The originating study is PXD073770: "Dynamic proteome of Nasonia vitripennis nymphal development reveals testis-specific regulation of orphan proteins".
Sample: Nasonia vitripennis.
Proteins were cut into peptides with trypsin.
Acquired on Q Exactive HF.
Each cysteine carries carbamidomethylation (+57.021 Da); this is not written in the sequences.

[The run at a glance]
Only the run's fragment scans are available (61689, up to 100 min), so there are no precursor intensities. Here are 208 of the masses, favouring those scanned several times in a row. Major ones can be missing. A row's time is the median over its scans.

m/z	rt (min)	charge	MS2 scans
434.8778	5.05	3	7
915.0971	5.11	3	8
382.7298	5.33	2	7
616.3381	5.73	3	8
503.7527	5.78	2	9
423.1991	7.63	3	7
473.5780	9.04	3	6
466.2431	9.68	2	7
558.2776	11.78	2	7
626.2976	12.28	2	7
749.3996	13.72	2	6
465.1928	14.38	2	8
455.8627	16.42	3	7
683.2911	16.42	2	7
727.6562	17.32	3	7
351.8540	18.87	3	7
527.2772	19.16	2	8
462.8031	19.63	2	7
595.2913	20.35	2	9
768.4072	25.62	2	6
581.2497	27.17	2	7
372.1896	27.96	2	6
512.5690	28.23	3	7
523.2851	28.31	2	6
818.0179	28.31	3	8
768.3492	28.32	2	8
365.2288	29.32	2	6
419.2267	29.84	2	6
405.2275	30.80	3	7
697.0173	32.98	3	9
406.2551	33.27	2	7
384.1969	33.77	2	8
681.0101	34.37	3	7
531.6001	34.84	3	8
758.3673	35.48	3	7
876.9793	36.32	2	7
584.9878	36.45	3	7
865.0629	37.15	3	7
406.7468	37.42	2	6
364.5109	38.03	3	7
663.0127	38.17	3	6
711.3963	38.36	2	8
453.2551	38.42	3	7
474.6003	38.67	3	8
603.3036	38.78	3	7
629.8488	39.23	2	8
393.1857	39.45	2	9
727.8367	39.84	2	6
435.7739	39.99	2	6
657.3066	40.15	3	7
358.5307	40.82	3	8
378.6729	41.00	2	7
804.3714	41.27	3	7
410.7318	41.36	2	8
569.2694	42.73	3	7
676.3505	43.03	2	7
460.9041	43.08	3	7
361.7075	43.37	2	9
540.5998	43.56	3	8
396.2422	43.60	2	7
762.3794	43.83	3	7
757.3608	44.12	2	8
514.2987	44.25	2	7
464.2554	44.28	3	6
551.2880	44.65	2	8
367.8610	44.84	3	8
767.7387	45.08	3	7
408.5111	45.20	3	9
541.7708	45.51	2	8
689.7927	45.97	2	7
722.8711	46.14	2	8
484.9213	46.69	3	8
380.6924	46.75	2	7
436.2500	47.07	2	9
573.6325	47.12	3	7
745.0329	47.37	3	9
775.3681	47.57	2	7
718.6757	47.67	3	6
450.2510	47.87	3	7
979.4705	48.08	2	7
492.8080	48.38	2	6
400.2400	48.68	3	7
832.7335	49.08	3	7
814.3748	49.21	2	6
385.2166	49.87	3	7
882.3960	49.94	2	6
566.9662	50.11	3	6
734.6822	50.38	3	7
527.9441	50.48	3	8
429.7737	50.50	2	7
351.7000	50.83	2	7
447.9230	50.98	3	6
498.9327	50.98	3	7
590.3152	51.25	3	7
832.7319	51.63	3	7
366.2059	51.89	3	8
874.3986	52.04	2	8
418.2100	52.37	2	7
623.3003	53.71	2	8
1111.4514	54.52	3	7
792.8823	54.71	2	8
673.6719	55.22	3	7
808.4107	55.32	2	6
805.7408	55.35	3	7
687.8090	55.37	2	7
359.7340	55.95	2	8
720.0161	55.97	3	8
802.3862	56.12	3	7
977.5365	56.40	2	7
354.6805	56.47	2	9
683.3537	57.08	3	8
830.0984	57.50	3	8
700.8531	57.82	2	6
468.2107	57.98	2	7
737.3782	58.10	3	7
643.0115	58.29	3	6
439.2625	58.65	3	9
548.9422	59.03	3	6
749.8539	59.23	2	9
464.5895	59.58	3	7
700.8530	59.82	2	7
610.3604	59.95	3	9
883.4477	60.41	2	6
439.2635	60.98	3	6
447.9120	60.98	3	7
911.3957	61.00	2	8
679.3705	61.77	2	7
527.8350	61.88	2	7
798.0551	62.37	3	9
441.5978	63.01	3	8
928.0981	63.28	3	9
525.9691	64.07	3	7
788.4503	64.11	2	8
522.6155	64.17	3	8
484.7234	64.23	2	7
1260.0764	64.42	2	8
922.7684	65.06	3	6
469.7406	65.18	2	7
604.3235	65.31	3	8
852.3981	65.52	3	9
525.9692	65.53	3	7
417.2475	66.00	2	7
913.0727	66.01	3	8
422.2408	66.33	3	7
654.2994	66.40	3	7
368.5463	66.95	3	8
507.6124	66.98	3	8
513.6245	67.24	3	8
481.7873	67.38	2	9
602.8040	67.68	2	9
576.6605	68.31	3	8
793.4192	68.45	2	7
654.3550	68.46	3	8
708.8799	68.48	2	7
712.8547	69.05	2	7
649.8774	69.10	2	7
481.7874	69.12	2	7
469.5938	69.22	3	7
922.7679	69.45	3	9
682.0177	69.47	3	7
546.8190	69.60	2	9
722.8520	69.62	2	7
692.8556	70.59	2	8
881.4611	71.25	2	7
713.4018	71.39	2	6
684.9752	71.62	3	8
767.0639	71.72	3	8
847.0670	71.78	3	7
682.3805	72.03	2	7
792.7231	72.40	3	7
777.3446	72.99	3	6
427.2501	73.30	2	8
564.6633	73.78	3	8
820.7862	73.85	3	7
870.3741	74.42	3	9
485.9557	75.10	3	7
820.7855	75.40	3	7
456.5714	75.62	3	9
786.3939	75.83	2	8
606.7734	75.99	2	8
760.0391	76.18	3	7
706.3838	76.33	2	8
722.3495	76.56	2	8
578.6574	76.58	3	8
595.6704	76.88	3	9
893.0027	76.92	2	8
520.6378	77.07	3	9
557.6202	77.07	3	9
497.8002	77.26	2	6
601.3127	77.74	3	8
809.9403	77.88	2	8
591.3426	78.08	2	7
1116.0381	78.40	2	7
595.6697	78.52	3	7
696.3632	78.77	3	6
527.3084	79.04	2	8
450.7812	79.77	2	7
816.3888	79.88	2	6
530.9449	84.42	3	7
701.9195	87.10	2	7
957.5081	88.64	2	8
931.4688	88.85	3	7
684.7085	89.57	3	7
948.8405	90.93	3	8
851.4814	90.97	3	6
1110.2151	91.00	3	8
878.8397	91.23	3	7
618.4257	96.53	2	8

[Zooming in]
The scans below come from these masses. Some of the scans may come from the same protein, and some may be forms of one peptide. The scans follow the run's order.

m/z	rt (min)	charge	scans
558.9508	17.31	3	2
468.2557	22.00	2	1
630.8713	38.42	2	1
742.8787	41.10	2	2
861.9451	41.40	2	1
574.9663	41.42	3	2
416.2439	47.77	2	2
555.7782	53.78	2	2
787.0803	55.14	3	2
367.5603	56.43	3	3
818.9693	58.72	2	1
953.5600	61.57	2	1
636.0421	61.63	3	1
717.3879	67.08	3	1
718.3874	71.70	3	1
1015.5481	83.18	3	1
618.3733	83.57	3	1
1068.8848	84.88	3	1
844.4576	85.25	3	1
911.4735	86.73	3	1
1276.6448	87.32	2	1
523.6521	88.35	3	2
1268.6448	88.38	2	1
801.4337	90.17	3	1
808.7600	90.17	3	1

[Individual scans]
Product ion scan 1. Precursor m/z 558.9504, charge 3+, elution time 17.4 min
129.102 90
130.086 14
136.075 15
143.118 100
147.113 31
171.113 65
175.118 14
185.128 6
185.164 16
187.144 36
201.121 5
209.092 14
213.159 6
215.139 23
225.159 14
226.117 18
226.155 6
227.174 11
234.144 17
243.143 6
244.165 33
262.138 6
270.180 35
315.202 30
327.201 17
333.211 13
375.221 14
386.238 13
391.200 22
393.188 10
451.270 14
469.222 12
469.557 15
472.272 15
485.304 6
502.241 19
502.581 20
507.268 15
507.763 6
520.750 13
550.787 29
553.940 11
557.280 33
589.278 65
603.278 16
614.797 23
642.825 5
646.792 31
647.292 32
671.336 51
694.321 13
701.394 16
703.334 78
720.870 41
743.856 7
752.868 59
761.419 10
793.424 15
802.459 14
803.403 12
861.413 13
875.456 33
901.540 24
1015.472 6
Sequence: GLVLDHGSRHPDM(+15.99)PK
Assignment confidence: very high, 99%
Fragment annotation: 129.102 is y1-H2O, 130.086 is y1-NH3, 143.118 is a2, 147.113 is y1, 171.113 is b2, 226.155 is y2-H2O, 244.165 is y2, 270.180 is b3, 327.201 is y3-CH4SO, 391.200 is y3, 469.222 is y12+++, 469.557 is y12+++ iso1, 520.750 is y9++, 557.280 is y10-CH4SO++, 589.278 is y10++, 603.278 is y5, 614.797 is y11-CH4SO++, 642.825 is b12++, 646.792 is y11++, 647.292 is y11++ iso1, 671.336 is y12-CH4SO++, 703.334 is y12++, 720.870 is y13-CH4SO++, 743.856 is y13-H2O++, 752.868 is y13++

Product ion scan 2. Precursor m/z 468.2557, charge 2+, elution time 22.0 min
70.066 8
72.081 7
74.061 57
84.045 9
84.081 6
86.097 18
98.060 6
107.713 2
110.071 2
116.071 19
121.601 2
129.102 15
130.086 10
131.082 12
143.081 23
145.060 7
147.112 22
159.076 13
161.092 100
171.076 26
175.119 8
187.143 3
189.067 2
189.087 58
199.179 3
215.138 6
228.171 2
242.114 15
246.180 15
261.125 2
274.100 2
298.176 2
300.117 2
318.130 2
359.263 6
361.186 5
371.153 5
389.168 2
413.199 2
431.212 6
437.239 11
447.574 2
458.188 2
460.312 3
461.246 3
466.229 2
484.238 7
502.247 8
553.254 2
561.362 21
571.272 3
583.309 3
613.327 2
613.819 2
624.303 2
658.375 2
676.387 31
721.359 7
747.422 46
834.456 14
Sequence: TSADTTLVK
Assignment confidence: very high, 99%
Fragment annotation: 72.081 is Imm-V, 74.061 is a1, 84.081 is Imm-K-NH3, 86.097 is Imm-L/I, 129.102 is y1-H2O, 130.086 is y1-NH3, 131.082 is int. SA-CO, 147.112 is y1, 159.076 is int. SA, 161.092 is a2, 171.076 is b2-H2O, 187.143 is int. TL-CO, 189.087 is b2, 215.138 is int. TL, 228.171 is y2-H2O, 242.114 is b3-H2O, 246.180 is y2, 300.117 is int. DTT-H2O, 318.130 is int. DTT, 359.263 is y3, 389.168 is int. ADTT, 431.212 is int. DTTL, 458.188 is b5-H2O, 460.312 is y4, 561.362 is y5, 658.375 is y6-H2O, 676.387 is y6, 747.422 is y7, 834.456 is y8

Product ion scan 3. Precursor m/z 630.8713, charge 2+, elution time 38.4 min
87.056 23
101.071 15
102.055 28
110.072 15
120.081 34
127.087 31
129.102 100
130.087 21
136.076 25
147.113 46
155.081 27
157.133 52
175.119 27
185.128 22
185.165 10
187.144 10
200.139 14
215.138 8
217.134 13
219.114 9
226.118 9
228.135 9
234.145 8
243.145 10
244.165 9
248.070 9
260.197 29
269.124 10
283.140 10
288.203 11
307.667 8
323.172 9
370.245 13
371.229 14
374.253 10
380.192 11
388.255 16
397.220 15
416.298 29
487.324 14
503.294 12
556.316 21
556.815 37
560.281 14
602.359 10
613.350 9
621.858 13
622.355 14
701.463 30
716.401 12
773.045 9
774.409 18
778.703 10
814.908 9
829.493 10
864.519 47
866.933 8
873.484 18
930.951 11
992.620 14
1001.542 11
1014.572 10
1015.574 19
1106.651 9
Sequence: GPNKYTLVQLK
Assignment confidence: very high, 99%
Fragment annotation: 87.056 is Imm-N, 101.071 is Imm-Q, 127.087 is a2, 129.102 is y1-H2O, 130.087 is y1-NH3, 136.076 is Imm-Y, 147.113 is y1, 155.081 is b2, 260.197 is y2, 269.124 is b3, 370.245 is y3-H2O, 371.229 is y3-NH3, 380.192 is b4-NH3, 388.255 is y3, 397.220 is b4, 487.324 is y4, 560.281 is b5, 602.359 is y10++, 621.858 is precursor-H2O++, 622.355 is precursor-NH3++, 701.463 is y6, 774.409 is b7, 864.519 is y7, 873.484 is b8, 992.620 is y8, 1001.542 is b9, 1106.651 is y9
Probably co-isolated: FPGQLNADLRK [z=2] - 416.298 is y3, 716.401 is y6, 829.493 is y7, 1014.572 is y9

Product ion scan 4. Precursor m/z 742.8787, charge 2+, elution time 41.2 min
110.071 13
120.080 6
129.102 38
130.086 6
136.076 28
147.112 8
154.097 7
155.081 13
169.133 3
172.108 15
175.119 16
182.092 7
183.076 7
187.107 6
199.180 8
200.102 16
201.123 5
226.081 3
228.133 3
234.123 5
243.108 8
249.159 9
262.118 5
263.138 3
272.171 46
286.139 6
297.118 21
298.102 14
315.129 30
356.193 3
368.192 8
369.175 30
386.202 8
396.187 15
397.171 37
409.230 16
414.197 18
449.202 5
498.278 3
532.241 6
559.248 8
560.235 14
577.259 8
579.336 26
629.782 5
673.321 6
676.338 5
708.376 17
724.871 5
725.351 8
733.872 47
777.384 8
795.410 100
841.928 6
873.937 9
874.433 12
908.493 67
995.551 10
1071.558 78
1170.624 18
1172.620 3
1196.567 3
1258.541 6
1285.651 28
Sequence: QADVYISEGLHPR
Assignment confidence: very high, 99%
Fragment annotation: 110.071 is Imm-H, 136.076 is Imm-Y, 172.108 is a2, 175.119 is y1, 182.092 is b2-H2O, 183.076 is b2-NH3, 200.102 is b2, 201.123 is int. IS, 263.138 is int. VY, 272.171 is y2, 286.139 is int. ADV, 297.118 is b3-H2O, 298.102 is b3-NH3, 315.129 is b3, 386.202 is a4, 396.187 is b4-H2O, 397.171 is b4-NH3, 409.230 is y3, 414.197 is b4, 449.202 is int. ADVY, 559.248 is b5-H2O, 560.235 is b5-NH3, 577.259 is b5, 579.336 is y5, 673.321 is b6-NH3, 708.376 is y6, 733.872 is precursor-H2O++, 795.410 is y7, 908.493 is y8, 1071.558 is y9, 1170.624 is y10, 1285.651 is y11

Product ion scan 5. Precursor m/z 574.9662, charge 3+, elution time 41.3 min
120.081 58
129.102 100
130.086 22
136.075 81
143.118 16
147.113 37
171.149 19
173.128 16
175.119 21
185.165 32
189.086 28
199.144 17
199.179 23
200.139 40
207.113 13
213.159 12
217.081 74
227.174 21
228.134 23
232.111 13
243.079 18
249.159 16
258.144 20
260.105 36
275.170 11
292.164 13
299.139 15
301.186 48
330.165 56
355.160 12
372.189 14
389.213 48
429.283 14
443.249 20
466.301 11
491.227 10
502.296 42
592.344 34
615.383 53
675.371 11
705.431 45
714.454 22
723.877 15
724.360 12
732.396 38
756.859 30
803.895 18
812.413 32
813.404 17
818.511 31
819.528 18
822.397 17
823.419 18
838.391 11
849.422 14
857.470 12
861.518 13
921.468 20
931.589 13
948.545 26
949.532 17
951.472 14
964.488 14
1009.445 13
Sequence: VCNGTDKSFVLINQK
Assignment confidence: very high, 99%
Fragment annotation: 120.081 is Imm-F, 129.102 is y1-H2O, 130.086 is y1-NH3, 147.113 is y1, 232.111 is a2, 258.144 is y2-NH3, 260.105 is b2, 275.170 is y2, 372.189 is y3-NH3, 389.213 is y3, 502.296 is y4, 615.383 is y5, 675.371 is y12++, 714.454 is y6, 723.877 is y13-NH3++, 732.396 is y13++, 803.895 is y14-NH3++, 812.413 is y14++, 861.518 is y7, 948.545 is y8, 1009.445 is b9
Probably co-isolated: SELLLYKPGK [z=2] - 217.081 is b2, 301.186 is y3, 330.165 is b3, 429.283 is y4, 443.249 is b4, 592.344 is y5, 705.431 is y6, 818.511 is y7, 931.589 is y8

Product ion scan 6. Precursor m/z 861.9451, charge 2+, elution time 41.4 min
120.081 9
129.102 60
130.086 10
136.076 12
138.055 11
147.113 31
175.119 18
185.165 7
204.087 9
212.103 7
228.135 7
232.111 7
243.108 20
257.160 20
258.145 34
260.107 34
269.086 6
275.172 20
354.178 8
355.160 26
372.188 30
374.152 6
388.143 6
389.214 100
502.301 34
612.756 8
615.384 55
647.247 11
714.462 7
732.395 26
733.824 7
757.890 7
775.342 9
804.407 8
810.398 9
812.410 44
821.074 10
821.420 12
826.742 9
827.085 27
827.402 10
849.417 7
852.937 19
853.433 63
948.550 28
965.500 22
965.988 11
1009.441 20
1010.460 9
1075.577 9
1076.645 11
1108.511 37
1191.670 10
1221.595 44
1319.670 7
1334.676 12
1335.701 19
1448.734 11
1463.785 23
Same neutral mass as scan 5, in a different charge state and at about the same time. Recurring here: that scan's y2, y3, y4, y5, y6, y8, y13++ and y14++.
Sequence: VCNGTDKSFVLINQK
Assignment confidence: very high, 99%
Fragment annotation: 120.081 is Imm-F, 129.102 is y1-H2O, 130.086 is y1-NH3, 147.113 is y1, 228.135 is int. IN, 232.111 is a2, 243.108 is int. NQ, 257.160 is y2-H2O, 258.145 is y2-NH3, 260.107 is b2, 275.172 is y2, 372.188 is y3-NH3, 374.152 is b3, 389.214 is y3, 502.301 is y4, 615.384 is y5, 647.247 is b6, 714.462 is y6, 732.395 is y13++, 775.342 is b7, 812.410 is y14++, 852.937 is precursor-H2O++, 853.433 is precursor-NH3++, 948.550 is y8, 1009.441 is b9, 1076.645 is y9, 1108.511 is b10, 1191.670 is y10, 1221.595 is b11, 1334.676 is b12, 1448.734 is b13, 1463.785 is y13

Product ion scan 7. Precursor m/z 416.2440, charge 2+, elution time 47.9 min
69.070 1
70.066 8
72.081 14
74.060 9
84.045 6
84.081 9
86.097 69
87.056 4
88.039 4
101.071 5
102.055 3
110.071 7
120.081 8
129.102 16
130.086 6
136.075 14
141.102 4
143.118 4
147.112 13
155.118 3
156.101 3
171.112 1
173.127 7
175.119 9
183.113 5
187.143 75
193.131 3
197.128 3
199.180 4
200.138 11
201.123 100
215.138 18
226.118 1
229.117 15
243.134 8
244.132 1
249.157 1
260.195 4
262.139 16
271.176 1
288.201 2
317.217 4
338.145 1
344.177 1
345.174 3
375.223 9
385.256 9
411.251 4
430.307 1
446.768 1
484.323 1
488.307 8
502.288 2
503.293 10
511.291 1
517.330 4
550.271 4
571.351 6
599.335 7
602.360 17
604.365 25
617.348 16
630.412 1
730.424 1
Sequence: TLELLDK
Assignment confidence: very high, 99%
Fragment annotation: 74.060 is a1, 84.045 is Imm-E-H2O, 84.081 is Imm-K-NH3, 86.097 is Imm-L/I, 88.039 is Imm-D, 102.055 is Imm-E, 129.102 is y1-H2O, 130.086 is y1-NH3, 147.112 is y1, 187.143 is a2, 197.128 is b2-H2O, 215.138 is b2, 262.139 is y2, 344.177 is b3, 375.223 is y3, 488.307 is y4, 599.335 is y5-H2O, 617.348 is y5

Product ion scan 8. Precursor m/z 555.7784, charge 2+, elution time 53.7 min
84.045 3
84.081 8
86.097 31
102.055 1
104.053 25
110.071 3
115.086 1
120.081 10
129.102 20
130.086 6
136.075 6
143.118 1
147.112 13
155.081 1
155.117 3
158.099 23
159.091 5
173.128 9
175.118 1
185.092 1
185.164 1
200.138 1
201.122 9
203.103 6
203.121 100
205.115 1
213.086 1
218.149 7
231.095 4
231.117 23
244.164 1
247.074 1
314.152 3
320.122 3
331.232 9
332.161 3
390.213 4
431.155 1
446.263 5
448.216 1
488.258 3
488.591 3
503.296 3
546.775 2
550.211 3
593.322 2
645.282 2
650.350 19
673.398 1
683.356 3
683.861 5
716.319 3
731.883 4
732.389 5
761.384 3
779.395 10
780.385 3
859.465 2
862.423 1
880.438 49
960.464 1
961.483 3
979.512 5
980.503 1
Sequence: MVTEGFDLAK
Assignment confidence: very high, 99%
Fragment annotation: 84.045 is Imm-E-H2O, 84.081 is Imm-K-NH3, 86.097 is Imm-L/I, 102.055 is Imm-E, 104.053 is Imm-M, 120.081 is Imm-F, 129.102 is y1-H2O, 130.086 is y1-NH3, 147.112 is y1, 200.138 is y2-H2O, 201.122 is y2-NH3, 203.103 is int. TE-CO, 203.121 is a2, 213.086 is int. TE-H2O, 218.149 is y2, 231.095 is int. TE, 231.117 is b2, 314.152 is b3-H2O, 320.122 is int. GFD, 331.232 is y3, 332.161 is b3, 446.263 is y4, 546.775 is precursor-H2O++, 593.322 is y5, 650.350 is y6, 761.384 is y7-H2O, 779.395 is y7, 862.423 is y8-H2O, 880.438 is y8, 961.483 is y9-H2O, 979.512 is y9
Probably co-isolated: LSPGGTYKADAVIGWK [z=3] - 390.213 is y3, 503.296 is y4, 673.398 is y6, 859.465 is y8

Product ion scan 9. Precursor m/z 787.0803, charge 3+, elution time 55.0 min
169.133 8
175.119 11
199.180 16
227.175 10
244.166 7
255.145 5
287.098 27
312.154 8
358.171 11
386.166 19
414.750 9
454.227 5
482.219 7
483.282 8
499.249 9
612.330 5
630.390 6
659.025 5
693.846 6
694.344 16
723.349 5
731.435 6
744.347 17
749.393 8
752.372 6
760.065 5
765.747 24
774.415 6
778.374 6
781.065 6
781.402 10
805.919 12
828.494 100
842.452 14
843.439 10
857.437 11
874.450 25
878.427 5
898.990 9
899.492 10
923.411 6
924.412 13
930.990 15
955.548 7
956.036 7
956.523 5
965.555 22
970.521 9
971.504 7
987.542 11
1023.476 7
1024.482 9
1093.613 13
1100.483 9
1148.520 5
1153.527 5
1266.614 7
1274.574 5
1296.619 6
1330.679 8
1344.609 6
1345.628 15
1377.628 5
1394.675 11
Sequence: DGNVLLHEM(+15.99)QIQHPTASLIAR
Assignment confidence: very high, 99%
Fragment annotation: 175.119 is y1, 199.180 is int. LL-CO, 227.175 is int. LL, 287.098 is b3, 358.171 is a4, 386.166 is b4, 414.750 is y8++, 482.219 is b5-NH3, 483.282 is y9++, 499.249 is b5, 612.330 is b6, 630.390 is y6, 731.435 is y7, 749.393 is b7, 765.747 is precursor-CH4SO+++, 781.065 is precursor-H2O+++, 781.402 is precursor-NH3+++, 805.919 is y14++, 828.494 is y8, 842.452 is y15-CH4SO++, 874.450 is y15++, 878.427 is b8, 898.990 is y16-CH4SO++, 899.492 is y16-CH4SO++ iso1, 930.990 is y16++, 965.555 is y9, 987.542 is y17++, 1093.613 is y10, 1153.527 is b10, 1266.614 is b11, 1330.679 is b12-CH4SO, 1377.628 is b12-NH3, 1394.675 is b12

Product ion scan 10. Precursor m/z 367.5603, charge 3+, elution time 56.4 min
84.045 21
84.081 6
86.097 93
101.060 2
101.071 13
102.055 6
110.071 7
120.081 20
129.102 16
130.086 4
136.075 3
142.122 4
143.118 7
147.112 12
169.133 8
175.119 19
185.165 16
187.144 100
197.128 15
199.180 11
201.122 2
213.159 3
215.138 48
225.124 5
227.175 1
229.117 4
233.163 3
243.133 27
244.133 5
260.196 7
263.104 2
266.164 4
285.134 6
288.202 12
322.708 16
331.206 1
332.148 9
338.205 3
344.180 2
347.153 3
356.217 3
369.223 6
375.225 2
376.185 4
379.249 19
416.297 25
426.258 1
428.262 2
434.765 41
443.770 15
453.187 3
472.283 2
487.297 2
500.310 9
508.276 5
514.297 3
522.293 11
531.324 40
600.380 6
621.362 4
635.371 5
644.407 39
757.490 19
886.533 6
Against scan 7, this peptide measures about 269.19 Da heavier. Shared peaks include scan 7's b2 and b3. Shifted by that mass: scan 7's y1 to 416.297 (y3 here), y2 to 531.324 (y4 here), y3 to 644.407 (y5 here), y4 to 757.490 (y6 here), y5 to 886.533 (y7 here).
Sequence: TLELLDKIR
Assignment confidence: very high, 99%
Fragment annotation: 84.045 is Imm-E-H2O, 84.081 is Imm-K-NH3, 86.097 is Imm-L/I, 102.055 is Imm-E, 175.119 is y1, 187.144 is a2, 197.128 is b2-H2O, 199.180 is int. LL-CO, 201.122 is int. LD-CO, 215.138 is b2, 225.124 is int. LE-H2O, 227.175 is int. LL, 229.117 is int. LD, 243.133 is int. LE, 266.164 is y4++, 288.202 is y2, 322.708 is y5++, 338.205 is int. LEL-H2O, 344.180 is b3, 356.217 is int. LEL, 379.249 is y6++, 416.297 is y3, 434.765 is y7-H2O++, 443.770 is y7++, 500.310 is y8++, 514.297 is y4-NH3, 531.324 is y4, 644.407 is y5, 757.490 is y6, 886.533 is y7

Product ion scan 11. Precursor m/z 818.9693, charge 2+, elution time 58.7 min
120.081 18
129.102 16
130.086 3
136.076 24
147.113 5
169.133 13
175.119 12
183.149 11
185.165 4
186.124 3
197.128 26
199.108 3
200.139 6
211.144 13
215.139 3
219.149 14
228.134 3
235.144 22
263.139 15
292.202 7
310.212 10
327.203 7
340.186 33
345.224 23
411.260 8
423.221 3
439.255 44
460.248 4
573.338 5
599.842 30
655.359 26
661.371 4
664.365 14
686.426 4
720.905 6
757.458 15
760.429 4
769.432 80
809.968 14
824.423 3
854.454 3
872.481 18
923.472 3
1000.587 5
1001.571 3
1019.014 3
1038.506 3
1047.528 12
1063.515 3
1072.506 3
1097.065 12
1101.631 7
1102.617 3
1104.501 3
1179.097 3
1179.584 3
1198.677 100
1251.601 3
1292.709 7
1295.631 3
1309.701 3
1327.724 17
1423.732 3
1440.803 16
Sequence: VPIEPTKDALLDVAR
Assignment confidence: very high, 99%
Fragment annotation: 169.133 is a2, 175.119 is y1, 183.149 is int. PI-CO, 197.128 is b2, 199.108 is int. PT, 211.144 is int. PI, 292.202 is b3-H2O, 310.212 is b3, 327.203 is int. PTK, 340.186 is int. PIE, 345.224 is y3, 411.260 is a4, 439.255 is b4, 460.248 is y4, 573.338 is y5, 599.842 is y11++, 655.359 is y12-H2O++, 664.365 is y12++, 686.426 is y6, 720.905 is y13++, 757.458 is y7, 760.429 is y14-H2O++, 769.432 is y14++, 809.968 is precursor-H2O++, 872.481 is y8, 1000.587 is y9, 1101.631 is y10, 1198.677 is y11, 1292.709 is b12, 1309.701 is y12-H2O, 1327.724 is y12, 1440.803 is y13

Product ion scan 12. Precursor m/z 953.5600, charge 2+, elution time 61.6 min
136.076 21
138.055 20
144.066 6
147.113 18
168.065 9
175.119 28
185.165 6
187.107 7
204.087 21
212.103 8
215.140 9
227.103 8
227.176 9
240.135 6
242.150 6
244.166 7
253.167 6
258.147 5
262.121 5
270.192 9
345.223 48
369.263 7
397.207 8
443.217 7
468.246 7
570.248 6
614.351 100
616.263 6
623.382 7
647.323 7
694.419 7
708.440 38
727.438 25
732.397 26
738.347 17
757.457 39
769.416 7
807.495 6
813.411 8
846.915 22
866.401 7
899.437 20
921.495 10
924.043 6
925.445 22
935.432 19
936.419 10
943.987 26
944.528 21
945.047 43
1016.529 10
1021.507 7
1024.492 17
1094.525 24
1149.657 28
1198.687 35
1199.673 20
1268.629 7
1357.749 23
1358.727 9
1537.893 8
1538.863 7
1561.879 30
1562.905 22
Relative to scan 11, the neutral mass is about 269.18 Da heavier. The peaks in common include scan 11's y1, y3, y7 and y11. Shifted by that mass: that scan's b4 to 708.440 (b6 here), b12 to 1561.879 (b14 here).
Sequence: IRVPIEPTKDALLDVAR
Assignment confidence: high, 90%
Fragment annotation: 175.119 is y1, 253.167 is b2-NH3, 270.192 is b2, 345.223 is y3, 369.263 is b3, 443.217 is y4-NH3, 708.440 is b6, 757.457 is y7, 945.047 is precursor-NH3++, 1149.657 is b10, 1198.687 is y11, 1561.879 is b14

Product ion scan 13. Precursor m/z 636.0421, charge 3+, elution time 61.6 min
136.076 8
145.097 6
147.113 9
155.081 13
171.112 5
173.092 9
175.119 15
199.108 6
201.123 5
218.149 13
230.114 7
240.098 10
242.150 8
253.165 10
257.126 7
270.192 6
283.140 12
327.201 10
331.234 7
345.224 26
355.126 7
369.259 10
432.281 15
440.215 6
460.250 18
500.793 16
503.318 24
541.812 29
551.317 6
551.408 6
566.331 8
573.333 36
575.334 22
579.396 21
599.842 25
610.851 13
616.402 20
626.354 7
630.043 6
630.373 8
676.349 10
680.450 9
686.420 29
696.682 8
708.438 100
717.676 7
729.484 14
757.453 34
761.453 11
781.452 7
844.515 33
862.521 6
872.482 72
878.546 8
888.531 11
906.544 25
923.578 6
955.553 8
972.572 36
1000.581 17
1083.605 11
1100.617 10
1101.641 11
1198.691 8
The same neutral mass as scan 12, in a different charge state and at about the same time. Shared peaks include that scan's b2, b3, b6, y1, y3, y7 and y11.
Sequence: IRVPIEPTKDALLDVAR
Assignment confidence: very high, 99%
Fragment annotation: 171.112 is int. VA, 175.119 is y1, 199.108 is int. PT, 253.165 is b2-NH3, 270.192 is b2, 327.201 is int. PTK, 345.224 is y3, 369.259 is b3, 460.250 is y4, 500.793 is y9++, 551.317 is y10++, 566.331 is b10-H2O++, 573.333 is y5, 575.334 is b10++, 579.396 is b5, 599.842 is y11++, 610.851 is b11++, 626.354 is int. PTKDAL, 630.043 is precursor-H2O+++, 630.373 is precursor-NH3+++, 686.420 is y6, 708.438 is b6, 757.453 is y7, 781.452 is b14++, 872.482 is y8, 878.546 is a8, 888.531 is b8-H2O, 906.544 is b8, 1000.581 is y9, 1083.605 is y10-H2O, 1101.641 is y10, 1198.691 is y11
Probably co-isolated: ATQQDLLATIAK [z=2] - 147.113 is y1, 173.092 is b2, 218.149 is y2, 331.234 is y3, 432.281 is y4, 503.318 is y5, 616.402 is y6, 729.484 is y7, 844.515 is y8, 972.572 is y9

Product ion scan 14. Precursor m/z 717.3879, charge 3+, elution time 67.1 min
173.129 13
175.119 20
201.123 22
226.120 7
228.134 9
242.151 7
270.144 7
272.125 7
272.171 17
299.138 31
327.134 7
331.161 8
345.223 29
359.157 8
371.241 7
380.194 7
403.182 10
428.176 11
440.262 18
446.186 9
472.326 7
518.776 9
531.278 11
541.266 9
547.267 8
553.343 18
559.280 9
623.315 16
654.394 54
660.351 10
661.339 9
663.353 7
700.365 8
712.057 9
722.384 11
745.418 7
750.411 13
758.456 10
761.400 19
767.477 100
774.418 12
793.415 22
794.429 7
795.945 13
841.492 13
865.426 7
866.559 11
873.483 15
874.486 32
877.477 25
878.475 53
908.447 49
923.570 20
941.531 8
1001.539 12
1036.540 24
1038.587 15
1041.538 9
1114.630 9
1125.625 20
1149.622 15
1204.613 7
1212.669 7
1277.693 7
Against scan 3, this peptide measures about 889.41 Da heavier. Recurring here: that scan's b7, b8 and b9. Shifted by that mass: that scan's y1 to 1036.540 (y9 here), y2 to 1149.622 (y10 here), y3 to 1277.693 (y11 here).
Sequence: GPNKYTLVQLKDAVYDGLR
Assignment confidence: high, 90%
Fragment annotation: 175.119 is y1, 345.223 is y3, 380.194 is b4-NH3, 518.776 is y9++, 623.315 is y5, 661.339 is b6, 722.384 is y6, 745.418 is y13++, 774.418 is b7, 793.415 is y7, 795.945 is y14++, 873.483 is b8, 877.477 is y15++, 908.447 is y8, 941.531 is y16++, 1001.539 is b9, 1036.540 is y9, 1114.630 is b10, 1149.622 is y10, 1277.693 is y11

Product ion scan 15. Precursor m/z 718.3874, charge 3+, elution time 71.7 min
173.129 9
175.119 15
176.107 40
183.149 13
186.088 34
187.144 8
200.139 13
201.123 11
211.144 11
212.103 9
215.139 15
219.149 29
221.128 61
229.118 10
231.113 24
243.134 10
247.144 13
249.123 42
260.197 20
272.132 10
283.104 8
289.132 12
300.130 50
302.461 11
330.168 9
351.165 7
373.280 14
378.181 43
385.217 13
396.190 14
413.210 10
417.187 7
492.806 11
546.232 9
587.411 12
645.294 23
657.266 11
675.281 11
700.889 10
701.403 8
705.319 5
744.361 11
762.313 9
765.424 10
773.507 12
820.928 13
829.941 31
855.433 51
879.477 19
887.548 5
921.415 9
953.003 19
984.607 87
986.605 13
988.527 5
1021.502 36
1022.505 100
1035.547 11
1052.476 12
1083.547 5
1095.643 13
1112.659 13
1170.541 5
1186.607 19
Sequence: FTFVEECKQPNSVTILLK
Assignment confidence: high, 90%
Fragment annotation: 187.144 is y3++, 221.128 is a2, 231.113 is b2-H2O, 249.123 is b2, 260.197 is y2, 373.280 is y3, 378.181 is b3-H2O, 396.190 is b3, 417.187 is int. CKQ, 492.806 is y9++, 546.232 is int. ECKQ, 587.411 is y5, 700.889 is y12++, 765.424 is y13++, 773.507 is y7, 820.928 is y14-H2O++, 829.941 is y14++, 879.477 is y15++, 887.548 is y8, 953.003 is y16++, 984.607 is y9, 1095.643 is y10-NH3, 1112.659 is y10

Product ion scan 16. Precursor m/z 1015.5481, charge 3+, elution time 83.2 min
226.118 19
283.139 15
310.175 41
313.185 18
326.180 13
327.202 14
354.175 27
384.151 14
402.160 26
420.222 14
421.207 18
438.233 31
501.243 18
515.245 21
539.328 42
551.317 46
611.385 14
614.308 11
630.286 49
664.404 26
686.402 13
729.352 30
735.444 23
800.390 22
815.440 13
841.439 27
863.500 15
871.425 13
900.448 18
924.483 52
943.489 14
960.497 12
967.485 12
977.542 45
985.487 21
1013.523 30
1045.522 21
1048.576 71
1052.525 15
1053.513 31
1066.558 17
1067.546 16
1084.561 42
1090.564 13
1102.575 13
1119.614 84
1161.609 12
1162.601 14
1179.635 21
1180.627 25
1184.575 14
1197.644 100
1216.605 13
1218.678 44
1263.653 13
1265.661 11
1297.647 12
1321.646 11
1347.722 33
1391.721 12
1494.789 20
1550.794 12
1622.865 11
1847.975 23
Sequence: AIKNAIDDGSVIPGAGAFEVAANQALLQYK
Assignment confidence: high, 90%
Fragment annotation: 226.118 is int. PGA, 283.139 is int. PGAG, 310.175 is y2, 313.185 is int. QAL, 354.175 is int. PGAGA, 420.222 is y3-H2O, 421.207 is y3-NH3, 438.233 is y3, 501.243 is int. PGAGAF, 551.317 is y4, 611.385 is b6, 664.404 is y5, 735.444 is y6, 841.439 is b8, 863.500 is y7, 924.483 is y18++, 967.485 is b10-H2O, 977.542 is y8, 985.487 is b10, 1048.576 is y9, 1066.558 is b11-H2O, 1084.561 is b11, 1119.614 is y10, 1179.635 is b12-H2O, 1180.627 is b12-NH3, 1197.644 is b12, 1218.678 is y11, 1347.722 is y12, 1494.789 is y13, 1847.975 is y18

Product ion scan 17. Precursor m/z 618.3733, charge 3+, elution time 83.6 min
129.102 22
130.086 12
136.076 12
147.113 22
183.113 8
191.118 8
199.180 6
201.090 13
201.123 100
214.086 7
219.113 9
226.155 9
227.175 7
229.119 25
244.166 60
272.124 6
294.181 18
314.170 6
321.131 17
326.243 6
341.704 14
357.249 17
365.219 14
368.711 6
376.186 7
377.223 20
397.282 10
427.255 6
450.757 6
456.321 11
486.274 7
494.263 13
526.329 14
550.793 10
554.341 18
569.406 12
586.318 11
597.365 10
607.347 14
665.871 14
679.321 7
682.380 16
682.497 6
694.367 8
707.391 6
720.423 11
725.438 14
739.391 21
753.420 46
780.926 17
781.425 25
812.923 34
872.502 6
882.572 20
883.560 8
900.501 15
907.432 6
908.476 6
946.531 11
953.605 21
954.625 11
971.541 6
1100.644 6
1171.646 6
Sequence: QRLGVQAFAEALLVIPK
Assignment confidence: very high, 99%
Fragment annotation: 129.102 is y1-H2O, 130.086 is y1-NH3, 147.113 is y1, 191.118 is b3-NH3++, 226.155 is y2-H2O, 244.166 is y2, 272.124 is int. AEA, 314.170 is int. EAL, 326.243 is int. LLV, 341.704 is b6++, 357.249 is y3, 368.711 is b7-NH3++, 377.223 is b7++, 397.282 is int. ALLV, 427.255 is int. EALL, 450.757 is b8++, 456.321 is y4, 486.274 is b9++, 550.793 is b10++, 554.341 is b5, 569.406 is y5, 586.318 is b11++, 882.572 is y8, 900.501 is b8, 953.605 is y9, 971.541 is b9
Probably co-isolated: DLFM(+15.99)LRDPELIEAFK [z=3] - 229.119 is b2, 294.181 is y2, 365.219 is y3, 376.186 is b3, 494.263 is y4, 607.347 is y5, 907.432 is b7, 946.531 is y8

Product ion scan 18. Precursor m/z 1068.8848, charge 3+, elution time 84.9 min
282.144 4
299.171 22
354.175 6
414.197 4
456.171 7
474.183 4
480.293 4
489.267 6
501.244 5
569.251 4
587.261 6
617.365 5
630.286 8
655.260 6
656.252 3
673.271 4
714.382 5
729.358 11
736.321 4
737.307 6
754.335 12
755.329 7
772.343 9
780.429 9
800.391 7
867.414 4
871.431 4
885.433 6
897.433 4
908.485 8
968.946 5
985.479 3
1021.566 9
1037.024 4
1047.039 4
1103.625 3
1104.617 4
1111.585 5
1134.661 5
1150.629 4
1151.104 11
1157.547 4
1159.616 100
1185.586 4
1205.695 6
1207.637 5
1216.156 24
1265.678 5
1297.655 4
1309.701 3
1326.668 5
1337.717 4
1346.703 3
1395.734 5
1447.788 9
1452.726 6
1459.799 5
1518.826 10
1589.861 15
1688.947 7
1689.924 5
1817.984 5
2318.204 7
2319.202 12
Sequence: NAIDDGSVIPGAGAFEVAANQALLQYKNEVK with an M+2 precursor
Assignment confidence: very high, 99%
Fragment annotation: 282.144 is b3-NH3, 299.171 is b3, 354.175 is int. PGAGA, 414.197 is b4, 489.267 is y4, 501.244 is int. PGAGAF, 617.365 is y5, 655.260 is b7-H2O, 656.252 is b7-NH3, 673.271 is b7, 754.335 is b8-H2O, 755.329 is b8-NH3, 772.343 is b8, 780.429 is y6, 867.414 is b9-H2O, 885.433 is b9, 908.485 is y7, 1021.566 is y8, 1047.039 is y19++, 1134.661 is y9, 1151.104 is y22-NH3++, 1159.616 is y22++, 1205.695 is y10, 1207.637 is y23-NH3++, 1216.156 is y23++, 1265.678 is y24++, 1337.717 is y26++, 1447.788 is y12, 1452.726 is y28++, 1518.826 is y13, 1589.861 is y14, 1688.947 is y15, 1817.984 is y16, 2318.204 is y22, 2319.202 is y22 iso1

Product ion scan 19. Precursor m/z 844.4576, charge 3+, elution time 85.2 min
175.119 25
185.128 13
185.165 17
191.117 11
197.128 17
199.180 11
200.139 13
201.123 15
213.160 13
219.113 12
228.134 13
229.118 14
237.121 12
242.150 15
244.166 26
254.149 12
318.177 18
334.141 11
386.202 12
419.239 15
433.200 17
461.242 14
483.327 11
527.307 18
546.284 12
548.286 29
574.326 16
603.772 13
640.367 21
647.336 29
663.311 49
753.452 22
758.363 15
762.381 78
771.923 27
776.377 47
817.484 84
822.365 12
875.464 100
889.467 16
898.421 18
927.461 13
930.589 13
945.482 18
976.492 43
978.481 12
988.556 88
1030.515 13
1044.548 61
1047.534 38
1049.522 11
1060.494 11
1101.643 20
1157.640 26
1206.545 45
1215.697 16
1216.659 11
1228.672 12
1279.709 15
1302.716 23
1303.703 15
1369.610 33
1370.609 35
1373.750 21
Sequence: KQIINSCTVIASNLLLVDEIMR with an M+1 precursor
Assignment confidence: moderate, 75%
Could also be: KQIINSCTVIASN(+0.98)LLLVDEIMR, very low, 25%
Fragment annotation, assuming the first: 175.119 is y1, 185.128 is int. IA, 185.165 is int. VI-CO, 200.139 is int. IN-CO, 201.123 is int. TV, 213.160 is int. VI, 228.134 is int. IN, 242.150 is int. QI, 386.202 is int. IASN, 419.239 is y3, 483.327 is b4, 548.286 is y4, 663.311 is y5, 762.381 is y6, 771.923 is b14++, 875.464 is y7, 927.461 is b8-H2O, 945.482 is b8, 988.556 is y8, 1044.548 is b9, 1101.643 is y9, 1157.640 is b10, 1215.697 is y10, 1228.672 is b11, 1302.716 is y11, 1373.750 is y12

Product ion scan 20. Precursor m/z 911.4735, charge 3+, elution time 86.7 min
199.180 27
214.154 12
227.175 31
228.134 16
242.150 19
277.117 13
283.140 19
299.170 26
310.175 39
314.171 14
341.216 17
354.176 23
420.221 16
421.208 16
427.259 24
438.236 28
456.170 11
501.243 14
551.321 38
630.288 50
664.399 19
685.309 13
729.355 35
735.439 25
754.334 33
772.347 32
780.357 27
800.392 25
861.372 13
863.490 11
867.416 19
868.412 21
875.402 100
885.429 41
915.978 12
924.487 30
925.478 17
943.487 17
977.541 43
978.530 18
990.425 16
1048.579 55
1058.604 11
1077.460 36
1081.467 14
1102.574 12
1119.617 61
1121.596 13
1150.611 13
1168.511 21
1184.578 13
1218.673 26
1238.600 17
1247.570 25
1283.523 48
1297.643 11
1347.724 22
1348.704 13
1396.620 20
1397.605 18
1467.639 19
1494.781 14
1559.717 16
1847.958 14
Compared with scan 16, the neutral mass is about 312.22 Da lighter. Recurring here: scan 16's y8, y9, y10, y11, y12, y13, y18 and y18++. Moved by the same mass: scan 16's b6 to 299.170 (b3 here), b11 to 772.347 (b8 here), b12 to 885.429 (b9 here).
Sequence: NAIDDGSVIPGAGAFEVAANQALLQYK
Assignment confidence: high, 90%
Fragment annotation: 199.180 is int. LL-CO, 214.154 is int. LQ-CO, 227.175 is int. LL, 242.150 is int. LQ, 277.117 is int. FE, 283.140 is int. PGAG, 299.170 is b3, 310.175 is y2, 354.176 is int. PGAGA, 420.221 is y3-H2O, 421.208 is y3-NH3, 438.236 is y3, 501.243 is int. PGAGAF, 551.321 is y4, 664.399 is y5, 735.439 is y6, 754.334 is b8-H2O, 772.347 is b8, 863.490 is y7, 867.416 is b9-H2O, 868.412 is b9-NH3, 885.429 is b9, 915.978 is y18-NH3++, 924.487 is y18++, 977.541 is y8, 1048.579 is y9, 1102.574 is y22++, 1119.617 is y10, 1218.673 is y11, 1238.600 is b14, 1347.724 is y12, 1494.781 is y13, 1847.958 is y18

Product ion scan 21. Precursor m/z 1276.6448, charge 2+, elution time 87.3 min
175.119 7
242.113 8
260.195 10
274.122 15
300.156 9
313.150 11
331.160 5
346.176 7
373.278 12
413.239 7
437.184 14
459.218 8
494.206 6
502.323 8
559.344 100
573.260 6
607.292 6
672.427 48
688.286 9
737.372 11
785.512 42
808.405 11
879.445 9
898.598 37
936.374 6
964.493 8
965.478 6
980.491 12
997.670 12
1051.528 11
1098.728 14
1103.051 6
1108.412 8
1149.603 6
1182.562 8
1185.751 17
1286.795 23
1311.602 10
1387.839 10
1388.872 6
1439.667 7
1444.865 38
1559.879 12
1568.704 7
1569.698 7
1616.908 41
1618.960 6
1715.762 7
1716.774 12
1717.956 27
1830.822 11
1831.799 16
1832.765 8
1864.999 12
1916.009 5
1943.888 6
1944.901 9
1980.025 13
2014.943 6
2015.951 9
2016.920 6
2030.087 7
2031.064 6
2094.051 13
Sequence: ASTAQNDM(+15.99)TGDGTTSTVLLIGELLK
Assignment confidence: very high, 99%
Fragment annotation: 242.113 is b3-H2O, 260.195 is y2, 300.156 is int. IGE, 313.150 is b4-H2O, 331.160 is b4, 373.278 is y3, 413.239 is int. LIGE, 459.218 is b5, 502.323 is y4, 559.344 is y5, 573.260 is b6, 672.427 is y6, 688.286 is b7, 785.512 is y7, 898.598 is y8, 936.374 is b9, 997.670 is y9, 1098.728 is y10, 1103.051 is y21-NH3++, 1108.412 is b11, 1185.751 is y11, 1286.795 is y12, 1387.839 is y13, 1444.865 is y14, 1559.879 is y15, 1616.908 is y16, 1717.956 is y17, 1864.999 is y18, 1916.009 is y19-CH4SO, 1980.025 is y19, 2094.051 is y20
Probably co-isolated: LCYVALDFEQEMATAASSSSLEK [z=2] - 274.122 is b2, 437.184 is b3, 607.292 is b5, 808.405 is y8, 879.445 is y9, 980.491 is y10, 1051.528 is y11, 1182.562 is y12, 1311.602 is y13, 1439.667 is y14, 1568.704 is y15, 1943.888 is y18

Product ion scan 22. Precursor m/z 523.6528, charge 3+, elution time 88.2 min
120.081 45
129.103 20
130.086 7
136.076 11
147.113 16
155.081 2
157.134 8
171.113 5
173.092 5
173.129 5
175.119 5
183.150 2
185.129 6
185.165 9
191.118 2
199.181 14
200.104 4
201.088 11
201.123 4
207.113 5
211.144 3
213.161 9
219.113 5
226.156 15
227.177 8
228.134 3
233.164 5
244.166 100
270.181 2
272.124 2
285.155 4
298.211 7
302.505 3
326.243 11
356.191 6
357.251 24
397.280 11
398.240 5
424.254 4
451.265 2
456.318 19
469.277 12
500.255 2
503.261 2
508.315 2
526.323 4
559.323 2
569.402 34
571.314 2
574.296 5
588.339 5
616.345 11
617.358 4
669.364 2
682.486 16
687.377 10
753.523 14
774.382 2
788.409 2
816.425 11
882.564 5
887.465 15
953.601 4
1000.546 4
Compared with scan 17, this peptide measures about 284.16 Da lighter. Recurring here: scan 17's y1, y2, y3, y4, y5, y8 and y9. Shifted by that mass: that scan's b5 to 270.181 (b3 here), b8 to 616.345 (b6 here), b9 to 687.377 (b7 here).
Sequence: LGVQAFAEALLVIPK
Assignment confidence: very high, 99%
Fragment annotation: 120.081 is Imm-F, 129.103 is y1-H2O, 130.086 is y1-NH3, 147.113 is y1, 157.134 is int. AL-CO, 171.113 is b2, 173.092 is int. AE-CO, 183.150 is int. IP-CO, 185.129 is int. AL, 185.165 is int. LV-CO, 191.118 is int. AF-CO, 199.181 is int. LL-CO, 200.104 is int. QA, 201.088 is int. AE, 211.144 is int. IP, 213.161 is int. LV, 219.113 is int. AF, 226.156 is y2-H2O, 227.177 is int. LL, 228.134 is int. VQ, 244.166 is y2, 270.181 is b3, 272.124 is int. AEA, 285.155 is int. GVQ, 298.211 is int. ALL, 326.243 is int. LLV, 356.191 is int. GVQA, 357.251 is y3, 397.280 is int. ALLV, 398.240 is b4, 451.265 is b5-H2O, 456.318 is y4, 469.277 is b5, 569.402 is y5, 616.345 is b6, 682.486 is y6, 687.377 is b7, 753.523 is y7, 816.425 is b8, 882.564 is y8, 887.465 is b9, 953.601 is y9, 1000.546 is b10

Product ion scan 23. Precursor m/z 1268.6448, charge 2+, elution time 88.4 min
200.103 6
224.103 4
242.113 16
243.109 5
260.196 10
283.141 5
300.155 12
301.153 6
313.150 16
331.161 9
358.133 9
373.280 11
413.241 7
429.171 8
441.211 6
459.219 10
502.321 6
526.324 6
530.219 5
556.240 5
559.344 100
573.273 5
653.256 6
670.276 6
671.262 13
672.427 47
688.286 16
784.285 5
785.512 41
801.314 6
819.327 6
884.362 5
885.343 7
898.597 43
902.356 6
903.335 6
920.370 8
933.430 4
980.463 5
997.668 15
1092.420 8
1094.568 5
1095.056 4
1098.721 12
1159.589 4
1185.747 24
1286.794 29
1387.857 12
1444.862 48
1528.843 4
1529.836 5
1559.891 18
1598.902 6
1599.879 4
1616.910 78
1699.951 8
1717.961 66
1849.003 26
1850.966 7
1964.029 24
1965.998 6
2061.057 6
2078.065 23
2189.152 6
Against scan 21, this peptide measures about 16.00 Da lighter. Recurring here: scan 21's y10, y11, y12, y13, y14, y15, y16 and y17. Shifted by that mass: scan 21's b9 to 920.370, b11 to 1092.420, y18 to 1849.003, y19 to 1964.029, y20 to 2078.065.
Sequence: ASTAQNDMTGDGTTSTVLLIGELLK
Assignment confidence: very high, 99%
Fragment annotation: 200.103 is int. AQ, 242.113 is b3-H2O, 243.109 is int. QN, 260.196 is y2, 300.155 is int. IGE, 313.150 is b4-H2O, 331.161 is b4, 358.133 is int. QND, 373.280 is y3, 413.241 is int. LIGE, 429.171 is int. AQND, 441.211 is b5-H2O, 459.219 is b5, 502.321 is y4, 556.240 is b6-NH3, 559.344 is y5, 670.276 is b7-H2O, 671.262 is b7-NH3, 672.427 is y6, 688.286 is b7, 785.512 is y7, 801.314 is b8-H2O, 819.327 is b8, 898.597 is y8, 902.356 is b9-H2O, 920.370 is b9, 997.668 is y9, 1092.420 is b11, 1094.568 is y21-H2O++, 1095.056 is y21-NH3++, 1098.721 is y10, 1185.747 is y11, 1286.794 is y12, 1387.857 is y13, 1444.862 is y14, 1559.891 is y15, 1598.902 is y16-H2O, 1599.879 is y16-NH3, 1616.910 is y16, 1699.951 is y17-H2O, 1717.961 is y17, 1849.003 is y18, 1964.029 is y19, 2061.057 is y20-NH3, 2078.065 is y20

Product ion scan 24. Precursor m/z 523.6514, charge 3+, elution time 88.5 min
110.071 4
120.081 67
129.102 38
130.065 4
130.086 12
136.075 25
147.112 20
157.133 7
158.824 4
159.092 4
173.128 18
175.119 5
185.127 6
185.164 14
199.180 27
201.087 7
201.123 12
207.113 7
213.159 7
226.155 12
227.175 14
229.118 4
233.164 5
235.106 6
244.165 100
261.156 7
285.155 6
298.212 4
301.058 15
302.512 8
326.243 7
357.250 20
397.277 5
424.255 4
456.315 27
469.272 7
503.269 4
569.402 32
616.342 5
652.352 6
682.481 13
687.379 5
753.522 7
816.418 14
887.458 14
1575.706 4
The same precursor as scan 22 and at about the same time. Shared peaks include that scan's b9, y1, y2, y3, y4, y5, y6 and y7.
Sequence: LGVQAFAEALLVIPK
Assignment confidence: very high, 98%
Fragment annotation: 120.081 is Imm-F, 129.102 is y1-H2O, 130.086 is y1-NH3, 147.112 is y1, 157.133 is int. AL-CO, 185.127 is int. AL, 185.164 is int. LV-CO, 199.180 is int. LL-CO, 201.087 is int. AE, 213.159 is int. LV, 226.155 is y2-H2O, 227.175 is int. LL, 244.165 is y2, 285.155 is int. GVQ, 298.212 is int. ALL, 326.243 is int. LLV, 357.250 is y3, 397.277 is int. ALLV, 456.315 is y4, 469.272 is b5, 569.402 is y5, 616.342 is b6, 682.481 is y6, 687.379 is b7, 753.522 is y7, 816.418 is b8, 887.458 is b9

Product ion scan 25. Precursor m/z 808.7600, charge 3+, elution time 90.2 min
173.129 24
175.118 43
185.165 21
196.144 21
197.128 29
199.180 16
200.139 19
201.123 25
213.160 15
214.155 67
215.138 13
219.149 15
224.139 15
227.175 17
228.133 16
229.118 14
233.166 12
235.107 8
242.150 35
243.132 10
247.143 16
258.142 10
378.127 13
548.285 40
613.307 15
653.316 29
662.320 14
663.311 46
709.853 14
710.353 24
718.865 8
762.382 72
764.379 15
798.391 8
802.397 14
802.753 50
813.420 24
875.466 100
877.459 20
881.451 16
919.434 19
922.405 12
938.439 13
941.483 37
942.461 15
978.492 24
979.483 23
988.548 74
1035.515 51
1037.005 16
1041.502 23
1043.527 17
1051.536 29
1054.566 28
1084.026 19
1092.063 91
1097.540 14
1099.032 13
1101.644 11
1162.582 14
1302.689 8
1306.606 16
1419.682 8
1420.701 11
Sequence: none found

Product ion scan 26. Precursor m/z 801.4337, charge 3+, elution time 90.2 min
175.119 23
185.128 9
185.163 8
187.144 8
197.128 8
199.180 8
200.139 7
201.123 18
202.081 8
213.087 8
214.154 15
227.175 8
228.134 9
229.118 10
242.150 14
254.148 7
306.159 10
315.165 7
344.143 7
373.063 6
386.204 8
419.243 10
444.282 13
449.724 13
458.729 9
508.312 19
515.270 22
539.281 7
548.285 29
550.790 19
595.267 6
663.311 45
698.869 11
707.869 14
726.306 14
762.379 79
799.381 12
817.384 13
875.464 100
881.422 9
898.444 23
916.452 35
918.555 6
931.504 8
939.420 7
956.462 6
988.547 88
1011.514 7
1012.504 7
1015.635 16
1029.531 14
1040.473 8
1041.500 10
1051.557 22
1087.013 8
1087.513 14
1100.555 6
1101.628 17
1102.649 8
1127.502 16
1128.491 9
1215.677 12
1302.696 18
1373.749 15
Sequence: QIINSCTVIASNLLLVDEIMR
Assignment confidence: very high, 99%
Fragment annotation: 175.119 is y1, 185.128 is int. IA, 199.180 is int. II-CO, 200.139 is int. IN-CO, 201.123 is int. TV, 202.081 is int. NS, 214.154 is a2, 227.175 is int. II, 228.134 is int. IN, 242.150 is b2, 306.159 is y2, 315.165 is int. INS, 344.143 is int. VDE, 386.204 is int. IASN, 419.243 is y3, 539.281 is b5-NH3, 548.285 is y4, 663.311 is y5, 762.379 is y6, 799.381 is b7-H2O, 817.384 is b7, 875.464 is y7, 898.444 is b8-H2O, 916.452 is b8, 988.547 is y8, 1012.504 is b9-NH3, 1029.531 is b9, 1101.628 is y9, 1215.677 is y10, 1302.696 is y11, 1373.749 is y12

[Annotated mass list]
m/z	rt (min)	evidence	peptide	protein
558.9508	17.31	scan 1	GLVLDHGSRHPDM(+15.99)PK	T-complex protein 1 subunit zeta (A0A7M7G7V0)
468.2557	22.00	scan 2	TSADTTLVK	T-complex protein 1 subunit zeta (A0A7M7G7V0)
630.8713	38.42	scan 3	GPNKYTLVQLK	T-complex protein 1 subunit zeta (A0A7M7G7V0)
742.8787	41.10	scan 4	QADVYISEGLHPR	T-complex protein 1 subunit zeta (A0A7M7G7V0)
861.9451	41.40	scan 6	VCNGTDKSFVLINQK	T-complex protein 1 subunit zeta (A0A7M7G7V0)
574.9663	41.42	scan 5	VCNGTDKSFVLINQK	T-complex protein 1 subunit zeta (A0A7M7G7V0)
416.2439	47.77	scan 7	TLELLDK	T-complex protein 1 subunit zeta (A0A7M7G7V0)
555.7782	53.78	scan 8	MVTEGFDLAK	T-complex protein 1 subunit zeta (A0A7M7G7V0)
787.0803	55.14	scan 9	DGNVLLHEM(+15.99)QIQHPTASLIAR	T-complex protein 1 subunit zeta (A0A7M7G7V0)
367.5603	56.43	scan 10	TLELLDKIR	T-complex protein 1 subunit zeta (A0A7M7G7V0)
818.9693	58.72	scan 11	VPIEPTKDALLDVAR	T-complex protein 1 subunit zeta (A0A7M7G7V0)
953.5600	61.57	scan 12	IRVPIEPTKDALLDVAR	T-complex protein 1 subunit zeta (A0A7M7G7V0)
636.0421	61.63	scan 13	IRVPIEPTKDALLDVAR	T-complex protein 1 subunit zeta (A0A7M7G7V0)
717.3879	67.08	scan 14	GPNKYTLVQLKDAVYDGLR	T-complex protein 1 subunit zeta (A0A7M7G7V0)
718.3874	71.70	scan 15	FTFVEECKQPNSVTILLK	T-complex protein 1 subunit zeta (A0A7M7G7V0)
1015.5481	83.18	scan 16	AIKNAIDDGSVIPGAGAFEVAANQALLQYK	T-complex protein 1 subunit zeta (A0A7M7G7V0)
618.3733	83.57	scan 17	QRLGVQAFAEALLVIPK	T-complex protein 1 subunit zeta (A0A7M7G7V0)
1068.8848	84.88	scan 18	NAIDDGSVIPGAGAFEVAANQALLQYKNEVK with an M+2 precursor	T-complex protein 1 subunit zeta (A0A7M7G7V0)
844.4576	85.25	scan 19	KQIINSCTVIASNLLLVDEIMR with an M+1 precursor (uncertain)	T-complex protein 1 subunit zeta (A0A7M7G7V0)
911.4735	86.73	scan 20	NAIDDGSVIPGAGAFEVAANQALLQYK	T-complex protein 1 subunit zeta (A0A7M7G7V0)
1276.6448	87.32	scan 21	ASTAQNDM(+15.99)TGDGTTSTVLLIGELLK	T-complex protein 1 subunit zeta (A0A7M7G7V0)
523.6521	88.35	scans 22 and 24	LGVQAFAEALLVIPK	T-complex protein 1 subunit zeta (A0A7M7G7V0)
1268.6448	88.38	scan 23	ASTAQNDMTGDGTTSTVLLIGELLK	T-complex protein 1 subunit zeta (A0A7M7G7V0)
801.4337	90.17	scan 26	QIINSCTVIASNLLLVDEIMR	T-complex protein 1 subunit zeta (A0A7M7G7V0)
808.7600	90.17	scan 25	unassigned	-

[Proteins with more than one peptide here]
- Scans 1, 2, 3, 4, 5, 6, 7, 8, 9, 10, 11, 12, 13, 14, 15, 16, 17, 18, 19, 20, 21, 22, 23, 24 and 26: 21 peptides of T-complex protein 1 subunit zeta (100116924, A0A7M7G7V0). These scans cover residues 59-127, 130-153, 200-223, 281-295, 360-430, 433-449 and 502-523 of its 531 residues.